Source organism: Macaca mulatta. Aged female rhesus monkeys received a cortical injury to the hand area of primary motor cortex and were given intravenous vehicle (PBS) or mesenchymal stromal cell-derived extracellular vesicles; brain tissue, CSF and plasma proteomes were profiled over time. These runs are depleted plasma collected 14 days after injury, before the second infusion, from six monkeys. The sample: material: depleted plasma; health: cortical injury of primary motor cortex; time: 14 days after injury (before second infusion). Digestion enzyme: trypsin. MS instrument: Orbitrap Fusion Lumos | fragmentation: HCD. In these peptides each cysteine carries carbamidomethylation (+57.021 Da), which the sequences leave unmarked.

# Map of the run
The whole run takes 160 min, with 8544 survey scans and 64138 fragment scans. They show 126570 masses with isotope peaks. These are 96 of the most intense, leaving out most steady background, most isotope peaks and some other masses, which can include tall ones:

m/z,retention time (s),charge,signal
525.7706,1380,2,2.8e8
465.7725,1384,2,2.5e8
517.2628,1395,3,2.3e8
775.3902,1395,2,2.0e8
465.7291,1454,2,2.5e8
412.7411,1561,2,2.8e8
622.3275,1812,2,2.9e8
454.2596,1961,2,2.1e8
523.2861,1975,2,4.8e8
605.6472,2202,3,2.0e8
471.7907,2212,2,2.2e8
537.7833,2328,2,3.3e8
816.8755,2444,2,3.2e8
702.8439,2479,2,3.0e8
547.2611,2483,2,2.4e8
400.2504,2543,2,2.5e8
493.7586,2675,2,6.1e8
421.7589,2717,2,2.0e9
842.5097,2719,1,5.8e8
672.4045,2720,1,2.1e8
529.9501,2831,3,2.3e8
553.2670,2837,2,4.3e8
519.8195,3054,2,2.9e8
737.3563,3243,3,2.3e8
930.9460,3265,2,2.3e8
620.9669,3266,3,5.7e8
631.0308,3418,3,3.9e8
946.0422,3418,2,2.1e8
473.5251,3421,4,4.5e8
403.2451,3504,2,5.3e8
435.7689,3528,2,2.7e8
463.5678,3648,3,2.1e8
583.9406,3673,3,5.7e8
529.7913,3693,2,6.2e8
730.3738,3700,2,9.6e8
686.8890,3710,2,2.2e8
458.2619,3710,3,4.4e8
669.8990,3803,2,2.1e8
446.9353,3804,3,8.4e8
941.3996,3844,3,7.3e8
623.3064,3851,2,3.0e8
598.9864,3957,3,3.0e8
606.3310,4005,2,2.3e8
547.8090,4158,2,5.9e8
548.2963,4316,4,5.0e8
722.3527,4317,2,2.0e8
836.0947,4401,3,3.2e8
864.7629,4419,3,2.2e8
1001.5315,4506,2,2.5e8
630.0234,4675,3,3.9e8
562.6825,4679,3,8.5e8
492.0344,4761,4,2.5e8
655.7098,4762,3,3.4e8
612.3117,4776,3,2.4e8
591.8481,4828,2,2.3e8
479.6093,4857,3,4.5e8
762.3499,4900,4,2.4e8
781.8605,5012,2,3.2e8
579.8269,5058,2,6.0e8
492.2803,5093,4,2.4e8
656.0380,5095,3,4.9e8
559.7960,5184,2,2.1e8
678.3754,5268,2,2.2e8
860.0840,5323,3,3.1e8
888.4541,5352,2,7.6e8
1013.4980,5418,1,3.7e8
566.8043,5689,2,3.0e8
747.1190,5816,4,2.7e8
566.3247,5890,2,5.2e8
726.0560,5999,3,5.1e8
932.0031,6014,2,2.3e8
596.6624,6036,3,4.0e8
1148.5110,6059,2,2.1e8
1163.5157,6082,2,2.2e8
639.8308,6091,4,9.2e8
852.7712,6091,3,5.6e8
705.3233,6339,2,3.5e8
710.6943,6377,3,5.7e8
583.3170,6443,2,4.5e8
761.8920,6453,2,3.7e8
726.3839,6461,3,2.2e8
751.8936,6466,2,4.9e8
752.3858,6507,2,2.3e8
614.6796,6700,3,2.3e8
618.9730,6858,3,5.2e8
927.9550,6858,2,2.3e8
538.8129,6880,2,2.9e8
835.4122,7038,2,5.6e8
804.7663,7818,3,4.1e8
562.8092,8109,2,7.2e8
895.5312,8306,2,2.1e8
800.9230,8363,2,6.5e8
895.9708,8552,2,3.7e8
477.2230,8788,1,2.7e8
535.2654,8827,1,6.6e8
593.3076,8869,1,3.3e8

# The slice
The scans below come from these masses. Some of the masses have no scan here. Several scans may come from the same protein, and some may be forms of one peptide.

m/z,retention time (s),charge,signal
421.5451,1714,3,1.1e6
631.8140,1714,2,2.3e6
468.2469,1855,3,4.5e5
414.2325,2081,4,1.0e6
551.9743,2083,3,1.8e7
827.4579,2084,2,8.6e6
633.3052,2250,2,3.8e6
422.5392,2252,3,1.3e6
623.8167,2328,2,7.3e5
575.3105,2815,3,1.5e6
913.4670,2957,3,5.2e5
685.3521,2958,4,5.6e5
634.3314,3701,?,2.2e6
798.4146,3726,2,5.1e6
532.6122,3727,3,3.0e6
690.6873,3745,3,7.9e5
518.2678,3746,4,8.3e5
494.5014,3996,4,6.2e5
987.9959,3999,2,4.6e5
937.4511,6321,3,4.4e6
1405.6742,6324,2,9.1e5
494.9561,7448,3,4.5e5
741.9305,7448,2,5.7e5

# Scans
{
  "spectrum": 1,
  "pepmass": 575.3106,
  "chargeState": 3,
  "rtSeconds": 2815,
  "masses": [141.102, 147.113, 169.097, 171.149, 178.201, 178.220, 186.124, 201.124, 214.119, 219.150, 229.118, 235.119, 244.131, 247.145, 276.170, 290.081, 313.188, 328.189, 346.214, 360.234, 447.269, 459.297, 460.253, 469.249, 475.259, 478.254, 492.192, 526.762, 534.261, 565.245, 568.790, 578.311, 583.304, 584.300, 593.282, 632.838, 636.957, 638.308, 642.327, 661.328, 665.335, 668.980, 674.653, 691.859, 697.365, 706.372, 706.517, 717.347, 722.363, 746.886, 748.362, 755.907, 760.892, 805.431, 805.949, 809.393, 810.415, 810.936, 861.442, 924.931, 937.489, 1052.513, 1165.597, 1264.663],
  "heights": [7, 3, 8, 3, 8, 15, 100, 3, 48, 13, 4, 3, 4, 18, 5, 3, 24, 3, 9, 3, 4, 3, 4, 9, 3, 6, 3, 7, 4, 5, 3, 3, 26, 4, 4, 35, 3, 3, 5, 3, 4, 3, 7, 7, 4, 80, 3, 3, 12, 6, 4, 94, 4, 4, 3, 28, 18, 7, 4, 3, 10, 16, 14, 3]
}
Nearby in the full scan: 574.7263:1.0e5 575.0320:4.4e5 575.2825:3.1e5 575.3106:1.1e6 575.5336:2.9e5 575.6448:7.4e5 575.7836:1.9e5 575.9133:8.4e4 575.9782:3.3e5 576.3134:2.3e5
Ranking:
1) NVVFVIDKSGSMSGRK (99%)
Fragment matches:
m/z 147.113: y1
m/z 186.124: a2
m/z 201.124: ID-CO internal
m/z 214.119: b2
m/z 219.150: VF-CO internal
m/z 229.118: ID internal
m/z 244.131: DK internal
m/z 247.145: VF internal
m/z 313.188: b3
m/z 328.189: VID internal
m/z 346.214: VVF internal
m/z 360.234: y3
m/z 447.269: y4
m/z 459.297: VFVI internal
m/z 460.253: b4
m/z 469.249: y9++
m/z 475.259: FVID internal
m/z 526.762: y10++
m/z 578.311: y5
m/z 583.304: y11++
m/z 632.838: y12++
m/z 665.335: y6
m/z 697.365: y13-H2O++
m/z 706.372: y13++
m/z 722.363: y7
m/z 755.907: y14++
m/z 805.431: y15++
m/z 809.393: y8
m/z 937.489: y9
m/z 1052.513: y10
m/z 1165.597: y11
m/z 1264.663: y12

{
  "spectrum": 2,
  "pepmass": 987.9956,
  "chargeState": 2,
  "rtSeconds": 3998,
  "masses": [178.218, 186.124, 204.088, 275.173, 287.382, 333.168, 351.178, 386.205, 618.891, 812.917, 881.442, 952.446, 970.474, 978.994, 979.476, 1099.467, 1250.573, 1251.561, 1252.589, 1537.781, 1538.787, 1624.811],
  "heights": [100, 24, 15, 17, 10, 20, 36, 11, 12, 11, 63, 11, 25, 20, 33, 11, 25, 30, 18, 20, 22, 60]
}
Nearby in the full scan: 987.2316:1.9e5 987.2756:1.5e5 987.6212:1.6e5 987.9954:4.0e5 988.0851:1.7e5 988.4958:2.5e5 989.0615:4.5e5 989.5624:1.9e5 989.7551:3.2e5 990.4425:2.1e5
Ranking:
1) NVHSGSTFFRYYLQGAK (90%)
Fragment matches:
m/z 186.124: a2
m/z 275.173: y3
m/z 333.168: b3-H2O
m/z 351.178: b3
m/z 386.205: y4-NH3
m/z 812.917: y14++
m/z 881.442: y15++
m/z 978.994: p-H2O++
m/z 979.476: p-NH3++
m/z 1537.781: y13
m/z 1538.787: y13 isotope
m/z 1624.811: y14

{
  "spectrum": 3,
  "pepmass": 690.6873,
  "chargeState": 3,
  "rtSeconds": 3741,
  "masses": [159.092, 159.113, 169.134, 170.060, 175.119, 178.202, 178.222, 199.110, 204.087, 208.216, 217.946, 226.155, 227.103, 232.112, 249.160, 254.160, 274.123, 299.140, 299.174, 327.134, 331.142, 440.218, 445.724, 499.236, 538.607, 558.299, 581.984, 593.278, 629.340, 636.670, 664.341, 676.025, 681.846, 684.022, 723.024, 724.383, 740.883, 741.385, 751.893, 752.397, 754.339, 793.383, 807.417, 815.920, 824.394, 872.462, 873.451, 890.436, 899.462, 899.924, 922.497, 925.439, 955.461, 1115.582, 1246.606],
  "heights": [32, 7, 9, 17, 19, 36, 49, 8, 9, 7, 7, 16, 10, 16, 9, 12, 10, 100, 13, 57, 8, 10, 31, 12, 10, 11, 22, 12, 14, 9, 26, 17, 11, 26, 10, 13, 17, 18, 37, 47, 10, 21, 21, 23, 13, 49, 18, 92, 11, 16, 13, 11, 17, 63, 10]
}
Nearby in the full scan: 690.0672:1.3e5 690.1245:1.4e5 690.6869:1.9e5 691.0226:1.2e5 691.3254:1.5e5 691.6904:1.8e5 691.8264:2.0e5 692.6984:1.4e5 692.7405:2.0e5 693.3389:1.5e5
Ranking:
1) YYLQGAKMPKPEASFSPR (99%)
Fragment matches:
m/z 175.119: y1
m/z 199.110: PE-CO internal
m/z 226.155: PK internal
m/z 227.103: PE internal
m/z 254.160: y2-H2O
m/z 299.140: a2
m/z 299.174: LQG internal
m/z 327.134: b2
m/z 440.218: b3
m/z 445.724: y8++
m/z 558.299: y10++
m/z 664.341: y6
m/z 751.893: y14++
m/z 752.397: y14++ isotope
m/z 793.383: y7
m/z 815.920: y15++
m/z 872.462: y16++
m/z 890.436: y8
m/z 955.461: b8
m/z 1115.582: y10

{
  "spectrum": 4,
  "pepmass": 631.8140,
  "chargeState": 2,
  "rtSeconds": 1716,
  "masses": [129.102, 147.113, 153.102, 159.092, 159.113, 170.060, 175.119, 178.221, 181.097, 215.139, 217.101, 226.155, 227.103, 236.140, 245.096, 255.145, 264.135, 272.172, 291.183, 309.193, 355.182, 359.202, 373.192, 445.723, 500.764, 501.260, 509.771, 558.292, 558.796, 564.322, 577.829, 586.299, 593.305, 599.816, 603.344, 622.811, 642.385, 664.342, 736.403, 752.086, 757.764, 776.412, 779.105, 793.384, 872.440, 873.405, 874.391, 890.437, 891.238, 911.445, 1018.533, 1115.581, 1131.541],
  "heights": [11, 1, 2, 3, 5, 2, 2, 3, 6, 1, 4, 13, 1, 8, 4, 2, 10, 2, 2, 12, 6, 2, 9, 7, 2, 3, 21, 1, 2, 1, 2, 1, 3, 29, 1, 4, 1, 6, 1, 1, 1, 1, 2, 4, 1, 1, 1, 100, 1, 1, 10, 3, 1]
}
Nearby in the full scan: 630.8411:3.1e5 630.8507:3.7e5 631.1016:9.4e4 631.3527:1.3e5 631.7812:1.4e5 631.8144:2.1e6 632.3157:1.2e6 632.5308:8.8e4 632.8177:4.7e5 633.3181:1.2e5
Relative to scan 3, this peptide measures about 807.43 Da lighter. Recurring here: scan 3's y1, y6, y7, y8, y8++, y10 and y10++.
Ranking:
1) M[Oxidation]PKPEASFSPR (99%)
Fragment matches:
m/z 175.119: y1
m/z 181.097: b2-CH4SO
m/z 217.101: a2
m/z 226.155: PK internal
m/z 227.103: PE internal
m/z 245.096: b2
m/z 255.145: y2-NH3
m/z 272.172: y2
m/z 309.193: b3-CH4SO
m/z 355.182: b3-H2O
m/z 359.202: y3
m/z 373.192: b3
m/z 445.723: y8++
m/z 500.764: y9-H2O++
m/z 501.260: y9-NH3++
m/z 509.771: y9++
m/z 558.292: y10++
m/z 558.796: y10++ isotope
m/z 593.305: y5
m/z 599.816: p-CH4SO++
m/z 622.811: p-H2O++
m/z 664.342: y6
m/z 793.384: y7
m/z 873.405: y8-NH3
m/z 890.437: y8
m/z 1018.533: y9
m/z 1115.581: y10

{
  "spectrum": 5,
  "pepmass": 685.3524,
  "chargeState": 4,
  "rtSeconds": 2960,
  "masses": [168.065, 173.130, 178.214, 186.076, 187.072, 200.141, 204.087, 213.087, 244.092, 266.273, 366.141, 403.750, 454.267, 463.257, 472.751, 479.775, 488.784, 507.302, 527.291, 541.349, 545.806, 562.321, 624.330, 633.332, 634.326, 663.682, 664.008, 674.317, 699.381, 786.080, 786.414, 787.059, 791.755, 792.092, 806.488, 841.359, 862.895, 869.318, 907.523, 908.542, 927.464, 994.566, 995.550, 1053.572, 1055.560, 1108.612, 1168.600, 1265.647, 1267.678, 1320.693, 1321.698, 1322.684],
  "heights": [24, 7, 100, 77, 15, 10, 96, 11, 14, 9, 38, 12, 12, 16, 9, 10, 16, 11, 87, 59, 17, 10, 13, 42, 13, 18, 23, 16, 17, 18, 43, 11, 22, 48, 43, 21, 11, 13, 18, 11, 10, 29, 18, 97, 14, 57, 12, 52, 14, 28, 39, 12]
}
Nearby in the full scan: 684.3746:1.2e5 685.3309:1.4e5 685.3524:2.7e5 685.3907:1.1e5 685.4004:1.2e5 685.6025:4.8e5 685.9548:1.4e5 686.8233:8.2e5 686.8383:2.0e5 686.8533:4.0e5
Ranking:
1) RLAISPPATSNPDPAVSHVTNTK + O-linked sugar of composition HexNAc1Hex1 (+365.132 Da) (site open) (90%)
Fragment matches:
m/z 168.065: ox HexNAc-2H2O
m/z 186.076: ox HexNAc-H2O
m/z 204.087: ox HexNAc
m/z 213.087: PD internal
m/z 366.141: ox HexHexNAc
m/z 403.750: b8++
m/z 454.267: b9++
m/z 463.257: y4
m/z 488.784: b10-H2O++
m/z 527.291: y10++
m/z 541.349: b5
m/z 545.806: b11-H2O++
m/z 562.321: y5
m/z 624.330: y12-H2O++
m/z 633.332: y12++
m/z 699.381: y6
m/z 786.414: y7
m/z 791.755: Y0+++
m/z 792.092: Y0+++ isotope
m/z 806.488: b8
m/z 994.566: b10
m/z 1053.572: y10
m/z 1108.612: b11
m/z 1168.600: y11
m/z 1265.647: y12
m/z 1320.693: b13
m/z 1321.698: b13 isotope

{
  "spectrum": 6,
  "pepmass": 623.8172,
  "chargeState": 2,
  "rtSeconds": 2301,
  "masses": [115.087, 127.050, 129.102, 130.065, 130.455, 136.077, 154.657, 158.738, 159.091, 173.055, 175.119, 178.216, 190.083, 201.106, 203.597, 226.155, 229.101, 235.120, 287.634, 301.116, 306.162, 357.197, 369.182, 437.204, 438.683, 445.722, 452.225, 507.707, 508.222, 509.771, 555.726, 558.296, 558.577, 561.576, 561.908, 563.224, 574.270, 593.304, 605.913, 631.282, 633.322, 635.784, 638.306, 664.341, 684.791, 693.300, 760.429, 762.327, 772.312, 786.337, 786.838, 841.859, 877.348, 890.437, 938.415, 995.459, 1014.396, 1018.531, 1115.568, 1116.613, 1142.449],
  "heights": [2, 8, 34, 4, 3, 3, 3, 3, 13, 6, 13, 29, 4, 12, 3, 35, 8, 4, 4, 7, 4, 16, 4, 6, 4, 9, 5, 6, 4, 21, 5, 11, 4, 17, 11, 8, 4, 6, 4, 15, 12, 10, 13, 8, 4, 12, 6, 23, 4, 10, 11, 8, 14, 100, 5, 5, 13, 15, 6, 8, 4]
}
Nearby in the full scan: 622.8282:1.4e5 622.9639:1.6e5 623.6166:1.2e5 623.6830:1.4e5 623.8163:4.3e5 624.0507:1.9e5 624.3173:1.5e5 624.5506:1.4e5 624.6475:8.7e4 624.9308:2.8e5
Relative to scan 4, the neutral mass is about 15.99 Da lighter. The peaks in common include that scan's y1, y5, y6, y8, y8++, y9, y9++ and y10++. Moved by the same mass: scan 4's b2 to 229.101, b3 to 357.197.
Ranking:
1) MPKPEASFSPR (99%)
Fragment matches:
m/z 175.119: y1
m/z 201.106: a2
m/z 229.101: b2
m/z 357.197: b3
m/z 445.722: y8++
m/z 509.771: y9++
m/z 558.296: y10++
m/z 593.304: y5
m/z 664.341: y6
m/z 890.437: y8
m/z 1018.531: y9

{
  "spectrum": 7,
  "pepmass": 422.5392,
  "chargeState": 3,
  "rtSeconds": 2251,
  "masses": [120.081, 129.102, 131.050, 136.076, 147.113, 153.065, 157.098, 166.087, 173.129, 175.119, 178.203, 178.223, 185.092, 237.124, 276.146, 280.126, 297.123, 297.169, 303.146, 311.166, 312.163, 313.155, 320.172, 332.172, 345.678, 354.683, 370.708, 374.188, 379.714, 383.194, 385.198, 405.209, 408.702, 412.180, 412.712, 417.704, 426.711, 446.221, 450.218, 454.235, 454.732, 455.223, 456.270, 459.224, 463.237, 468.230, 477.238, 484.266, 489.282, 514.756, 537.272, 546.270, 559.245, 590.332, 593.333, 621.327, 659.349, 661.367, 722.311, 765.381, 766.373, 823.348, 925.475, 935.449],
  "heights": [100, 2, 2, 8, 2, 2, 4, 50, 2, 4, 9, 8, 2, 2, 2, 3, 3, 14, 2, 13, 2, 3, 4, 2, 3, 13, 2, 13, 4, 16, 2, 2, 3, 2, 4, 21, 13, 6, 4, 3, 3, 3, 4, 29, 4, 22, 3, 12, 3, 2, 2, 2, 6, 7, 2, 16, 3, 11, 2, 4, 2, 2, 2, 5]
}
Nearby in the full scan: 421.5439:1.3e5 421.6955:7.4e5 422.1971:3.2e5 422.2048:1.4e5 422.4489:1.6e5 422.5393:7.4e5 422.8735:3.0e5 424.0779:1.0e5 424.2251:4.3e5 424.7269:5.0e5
Ranking:
1) NRNVHSGSTFF (99%)
Fragment matches:
m/z 120.081: immonium F
m/z 166.087: y1
m/z 311.166: b5++
m/z 313.155: y2
m/z 345.678: b6-H2O++
m/z 354.683: b6++
m/z 374.188: b7-H2O++
m/z 383.194: b7++
m/z 385.198: b3
m/z 417.704: b8-H2O++
m/z 426.711: b8++
m/z 456.270: a4
m/z 468.230: b9-H2O++
m/z 477.238: b9++
m/z 484.266: b4
m/z 593.333: a5
m/z 621.327: b5
m/z 765.381: b7
m/z 935.449: b9-H2O

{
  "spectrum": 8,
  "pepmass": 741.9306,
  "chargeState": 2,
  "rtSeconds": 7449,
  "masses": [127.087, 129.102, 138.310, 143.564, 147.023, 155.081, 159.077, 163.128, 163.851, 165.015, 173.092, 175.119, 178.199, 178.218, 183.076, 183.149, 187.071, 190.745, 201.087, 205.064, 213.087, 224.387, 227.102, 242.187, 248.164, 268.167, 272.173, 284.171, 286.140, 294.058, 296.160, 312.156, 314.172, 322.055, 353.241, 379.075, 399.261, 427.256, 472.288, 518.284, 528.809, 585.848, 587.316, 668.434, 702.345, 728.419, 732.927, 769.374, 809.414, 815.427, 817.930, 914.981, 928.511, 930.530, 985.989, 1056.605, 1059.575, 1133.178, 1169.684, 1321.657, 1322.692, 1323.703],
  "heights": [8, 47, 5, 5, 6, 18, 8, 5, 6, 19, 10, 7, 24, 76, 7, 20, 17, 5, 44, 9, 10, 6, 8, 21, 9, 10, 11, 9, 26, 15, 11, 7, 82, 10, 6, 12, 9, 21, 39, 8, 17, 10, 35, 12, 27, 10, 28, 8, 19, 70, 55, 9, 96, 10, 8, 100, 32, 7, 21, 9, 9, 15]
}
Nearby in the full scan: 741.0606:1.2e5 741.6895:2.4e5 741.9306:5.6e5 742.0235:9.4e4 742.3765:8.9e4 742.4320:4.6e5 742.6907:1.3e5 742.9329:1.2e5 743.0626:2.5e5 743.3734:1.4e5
Ranking:
1) EALIKILDDLSPR (99%)
Fragment matches:
m/z 173.092: a2
m/z 175.119: y1
m/z 183.076: b2-H2O
m/z 201.087: b2
m/z 242.187: IK internal
m/z 272.173: y2
m/z 296.160: b3-H2O
m/z 314.172: b3
m/z 399.261: a4
m/z 427.256: b4
m/z 472.288: y4
m/z 528.809: y9++
m/z 587.316: y5
m/z 668.434: b6
m/z 702.345: y6
m/z 732.927: p-H2O++
m/z 815.427: y7
m/z 928.511: y8
m/z 1056.605: y9
m/z 1169.684: y10
Apparently also in the isolation window: GEVLPLPEANFPSFPLPHHK [z=3] - b2 187.071, y2 284.171, b3 286.140, y4 518.284, y6 728.419, y9 1059.575

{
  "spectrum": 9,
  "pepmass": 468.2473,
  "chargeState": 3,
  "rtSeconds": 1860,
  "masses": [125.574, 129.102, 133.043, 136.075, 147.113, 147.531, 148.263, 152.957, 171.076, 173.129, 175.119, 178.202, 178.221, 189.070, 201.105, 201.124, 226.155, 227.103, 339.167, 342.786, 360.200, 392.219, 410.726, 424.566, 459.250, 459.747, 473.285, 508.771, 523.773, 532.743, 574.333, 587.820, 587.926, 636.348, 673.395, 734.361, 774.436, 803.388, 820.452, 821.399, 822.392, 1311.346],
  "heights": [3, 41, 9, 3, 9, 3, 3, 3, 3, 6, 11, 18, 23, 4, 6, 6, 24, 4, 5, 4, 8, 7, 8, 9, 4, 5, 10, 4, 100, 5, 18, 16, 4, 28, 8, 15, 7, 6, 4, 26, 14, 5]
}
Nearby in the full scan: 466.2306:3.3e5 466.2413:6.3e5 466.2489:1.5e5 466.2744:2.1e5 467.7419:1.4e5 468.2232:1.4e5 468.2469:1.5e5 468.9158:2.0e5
Relative to scan 6, the neutral mass is about 156.10 Da heavier. The peaks in common include that scan's y1. Moved by the same mass, divided by the ion's charge: that scan's y6 to 820.452 (y7 here), y8++ to 523.773 (y9++ here), y9++ to 587.820 (y10++ here), y10++ to 636.348 (y11++ here).
Ranking:
1) MPKPEASFSPRR (90%)
Fragment matches:
m/z 175.119: y1
m/z 201.105: a2
m/z 392.219: y10+++
m/z 410.726: y7++
m/z 424.566: y11+++
m/z 523.773: y9++
m/z 587.820: y10++
m/z 636.348: y11++
m/z 820.452: y7

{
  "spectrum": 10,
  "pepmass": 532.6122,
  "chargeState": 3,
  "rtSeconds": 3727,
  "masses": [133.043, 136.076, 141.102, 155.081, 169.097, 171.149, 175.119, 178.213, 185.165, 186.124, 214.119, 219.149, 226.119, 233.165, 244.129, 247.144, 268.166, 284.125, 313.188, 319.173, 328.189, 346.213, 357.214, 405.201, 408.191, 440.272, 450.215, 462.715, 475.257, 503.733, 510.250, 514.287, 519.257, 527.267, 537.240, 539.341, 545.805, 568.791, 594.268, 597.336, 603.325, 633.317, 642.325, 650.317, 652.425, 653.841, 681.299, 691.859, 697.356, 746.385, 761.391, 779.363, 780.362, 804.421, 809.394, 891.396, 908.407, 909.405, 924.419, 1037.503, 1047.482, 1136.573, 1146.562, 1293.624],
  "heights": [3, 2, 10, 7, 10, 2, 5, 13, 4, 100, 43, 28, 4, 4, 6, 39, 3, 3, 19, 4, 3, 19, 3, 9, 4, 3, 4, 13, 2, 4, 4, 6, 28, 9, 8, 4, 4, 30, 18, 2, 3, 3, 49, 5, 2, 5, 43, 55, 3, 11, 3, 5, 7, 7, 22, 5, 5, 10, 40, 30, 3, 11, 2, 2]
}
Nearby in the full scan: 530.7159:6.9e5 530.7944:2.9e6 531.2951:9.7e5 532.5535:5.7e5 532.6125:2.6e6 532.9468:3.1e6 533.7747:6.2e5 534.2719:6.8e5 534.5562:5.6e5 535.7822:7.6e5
Compared with scan 1, the neutral mass is about 128.10 Da lighter. The peaks in common include scan 1's b2 and b3. Shifted by that mass: that scan's y4 to 319.173 (y3 here), y5 to 450.215 (y4 here), y7 to 594.268 (y6 here), y8 to 681.299 (y7 here), y9 to 809.394 (y8 here).
Ranking:
1) NVVFVIDKSGSMSGR (99%)
Fragment matches:
m/z 175.119: y1
m/z 186.124: a2
m/z 214.119: b2
m/z 219.149: VF-CO internal
m/z 244.129: DK internal
m/z 247.144: VF internal
m/z 313.188: b3
m/z 319.173: y3
m/z 328.189: VID internal
m/z 346.213: VVF internal
m/z 357.214: IDK internal
m/z 405.201: y8++
m/z 450.215: y4
m/z 462.715: y9++
m/z 475.257: FVID internal
m/z 510.250: y10-H2O++
m/z 519.257: y10++
m/z 568.791: y11++
m/z 594.268: y6
m/z 633.317: y12-H2O++
m/z 642.325: y12++
m/z 681.299: y7
m/z 691.859: y13++
m/z 809.394: y8
m/z 924.419: y9
m/z 1037.503: y10
m/z 1136.573: y11

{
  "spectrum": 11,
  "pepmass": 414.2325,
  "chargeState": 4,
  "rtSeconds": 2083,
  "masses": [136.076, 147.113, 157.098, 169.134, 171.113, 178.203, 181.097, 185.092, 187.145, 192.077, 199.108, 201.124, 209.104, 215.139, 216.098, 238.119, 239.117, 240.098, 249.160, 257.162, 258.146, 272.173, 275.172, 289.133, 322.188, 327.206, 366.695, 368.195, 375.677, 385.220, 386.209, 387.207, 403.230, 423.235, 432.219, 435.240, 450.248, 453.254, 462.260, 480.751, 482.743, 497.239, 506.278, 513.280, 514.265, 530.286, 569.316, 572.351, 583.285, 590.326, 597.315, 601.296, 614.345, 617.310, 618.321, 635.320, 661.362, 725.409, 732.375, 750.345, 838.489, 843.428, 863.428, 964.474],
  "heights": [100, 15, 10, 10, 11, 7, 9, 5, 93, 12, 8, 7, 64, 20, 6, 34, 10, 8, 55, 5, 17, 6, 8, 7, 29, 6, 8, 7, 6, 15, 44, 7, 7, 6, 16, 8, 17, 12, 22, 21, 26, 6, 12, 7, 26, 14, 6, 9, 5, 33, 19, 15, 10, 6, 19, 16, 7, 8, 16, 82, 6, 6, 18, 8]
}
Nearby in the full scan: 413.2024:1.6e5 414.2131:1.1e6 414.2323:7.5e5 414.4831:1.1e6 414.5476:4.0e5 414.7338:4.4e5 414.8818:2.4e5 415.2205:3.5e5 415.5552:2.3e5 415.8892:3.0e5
Ranking:
1) AHIQFKPTLSQQQK (99%)
Fragment matches:
m/z 147.113: y1
m/z 209.104: b2
m/z 257.162: y2-H2O
m/z 258.146: y2-NH3
m/z 275.172: y2
m/z 322.188: b3
m/z 385.220: y3-H2O
m/z 386.209: y3-NH3
m/z 403.230: y3
m/z 450.248: b4
m/z 453.254: b8-H2O++
m/z 462.260: b8++
m/z 513.280: y4-H2O
m/z 514.265: y4-NH3
m/z 569.316: a5
m/z 597.315: b5
m/z 601.296: y5-NH3
m/z 618.321: y5
m/z 725.409: b6
Apparently also in the isolation window: YITLDEACKK [z=3] - y3 435.240, y4 506.278, y5 635.320, y6 750.345, y7 863.428, y8 964.474

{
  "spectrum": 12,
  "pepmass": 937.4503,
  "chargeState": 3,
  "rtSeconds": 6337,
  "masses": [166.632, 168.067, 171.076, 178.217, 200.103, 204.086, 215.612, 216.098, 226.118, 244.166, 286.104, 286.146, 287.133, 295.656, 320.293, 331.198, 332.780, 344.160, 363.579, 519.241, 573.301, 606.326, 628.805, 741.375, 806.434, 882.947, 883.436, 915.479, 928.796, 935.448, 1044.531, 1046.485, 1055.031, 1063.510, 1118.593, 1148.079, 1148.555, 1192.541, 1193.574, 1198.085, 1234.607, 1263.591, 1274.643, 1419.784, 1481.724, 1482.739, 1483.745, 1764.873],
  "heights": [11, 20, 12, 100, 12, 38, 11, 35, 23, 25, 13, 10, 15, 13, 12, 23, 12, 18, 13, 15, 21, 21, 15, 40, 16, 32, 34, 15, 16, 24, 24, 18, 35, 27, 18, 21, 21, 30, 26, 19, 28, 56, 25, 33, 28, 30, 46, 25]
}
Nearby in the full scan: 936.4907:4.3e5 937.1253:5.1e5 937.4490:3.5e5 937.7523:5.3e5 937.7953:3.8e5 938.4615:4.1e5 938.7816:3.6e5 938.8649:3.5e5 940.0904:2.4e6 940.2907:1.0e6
Ranking:
1) LPTQDITFQTESSVAEQEAEFQSPK (90%)
Fragment matches:
m/z 244.166: y2
m/z 331.198: y3
m/z 606.326: y5
m/z 935.448: y8
m/z 1044.531: b9
m/z 1046.485: y9-NH3
m/z 1063.510: y9
m/z 1192.541: y10
m/z 1263.591: y11
m/z 1274.643: b11
Apparently also in the isolation window: SGAQATWTELPWPHEKVDGALCVEK [z=3] - b3 216.098, b4 344.160, y10 1118.593, y15 1764.873

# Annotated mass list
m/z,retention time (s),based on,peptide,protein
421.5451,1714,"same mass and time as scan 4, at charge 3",M[Oxidation]PKPEASFSPR,ITIH4
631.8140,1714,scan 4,M[Oxidation]PKPEASFSPR,ITIH4
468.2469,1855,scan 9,MPKPEASFSPRR,ITIH4
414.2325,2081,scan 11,AHIQFKPTLSQQQK,ITIH4
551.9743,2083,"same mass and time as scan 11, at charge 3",AHIQFKPTLSQQQK,ITIH4
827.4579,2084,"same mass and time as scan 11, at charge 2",AHIQFKPTLSQQQK,ITIH4
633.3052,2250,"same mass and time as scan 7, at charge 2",NRNVHSGSTFF,ITIH4
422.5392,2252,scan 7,NRNVHSGSTFF,ITIH4
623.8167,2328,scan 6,MPKPEASFSPR,ITIH4
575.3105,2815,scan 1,NVVFVIDKSGSMSGRK,ITIH4
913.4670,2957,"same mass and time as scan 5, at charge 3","RLAISPPATSNPDPAVSHVTNTK, carrying O-linked sugar of composition HexNAc1Hex1 (+365.132 Da) at an undetermined site",ITIH4
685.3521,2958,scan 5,RLAISPPATSNPDPAVSHVTNTK with O-linked sugar of composition HexNAc1Hex1 (+365.132 Da); the site is not settled,ITIH4
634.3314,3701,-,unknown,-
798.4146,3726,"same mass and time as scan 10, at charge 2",NVVFVIDKSGSMSGR,ITIH4
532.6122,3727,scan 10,NVVFVIDKSGSMSGR,ITIH4
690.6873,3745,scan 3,YYLQGAKMPKPEASFSPR,ITIH4
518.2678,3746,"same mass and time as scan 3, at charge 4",YYLQGAKMPKPEASFSPR,ITIH4
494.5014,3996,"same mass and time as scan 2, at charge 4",NVHSGSTFFRYYLQGAK,ITIH4
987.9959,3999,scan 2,NVHSGSTFFRYYLQGAK,ITIH4
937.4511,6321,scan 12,LPTQDITFQTESSVAEQEAEFQSPK,ITIH4
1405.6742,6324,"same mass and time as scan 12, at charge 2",LPTQDITFQTESSVAEQEAEFQSPK,ITIH4
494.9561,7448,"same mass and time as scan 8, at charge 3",EALIKILDDLSPR,ITIH4
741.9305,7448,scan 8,EALIKILDDLSPR,ITIH4

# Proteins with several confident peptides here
- Scans 1, 2, 3, 4, 5, 6, 7, 8, 9, 10, 11 and 12: 11 peptides of Inter-alpha-trypsin inhibitor heavy chain 4 (ITIH4, F7GAF7). These scans cover residues 211-224, 274-289, 295-307, 513-537, 615-645 and 689-711 of its 926 residues.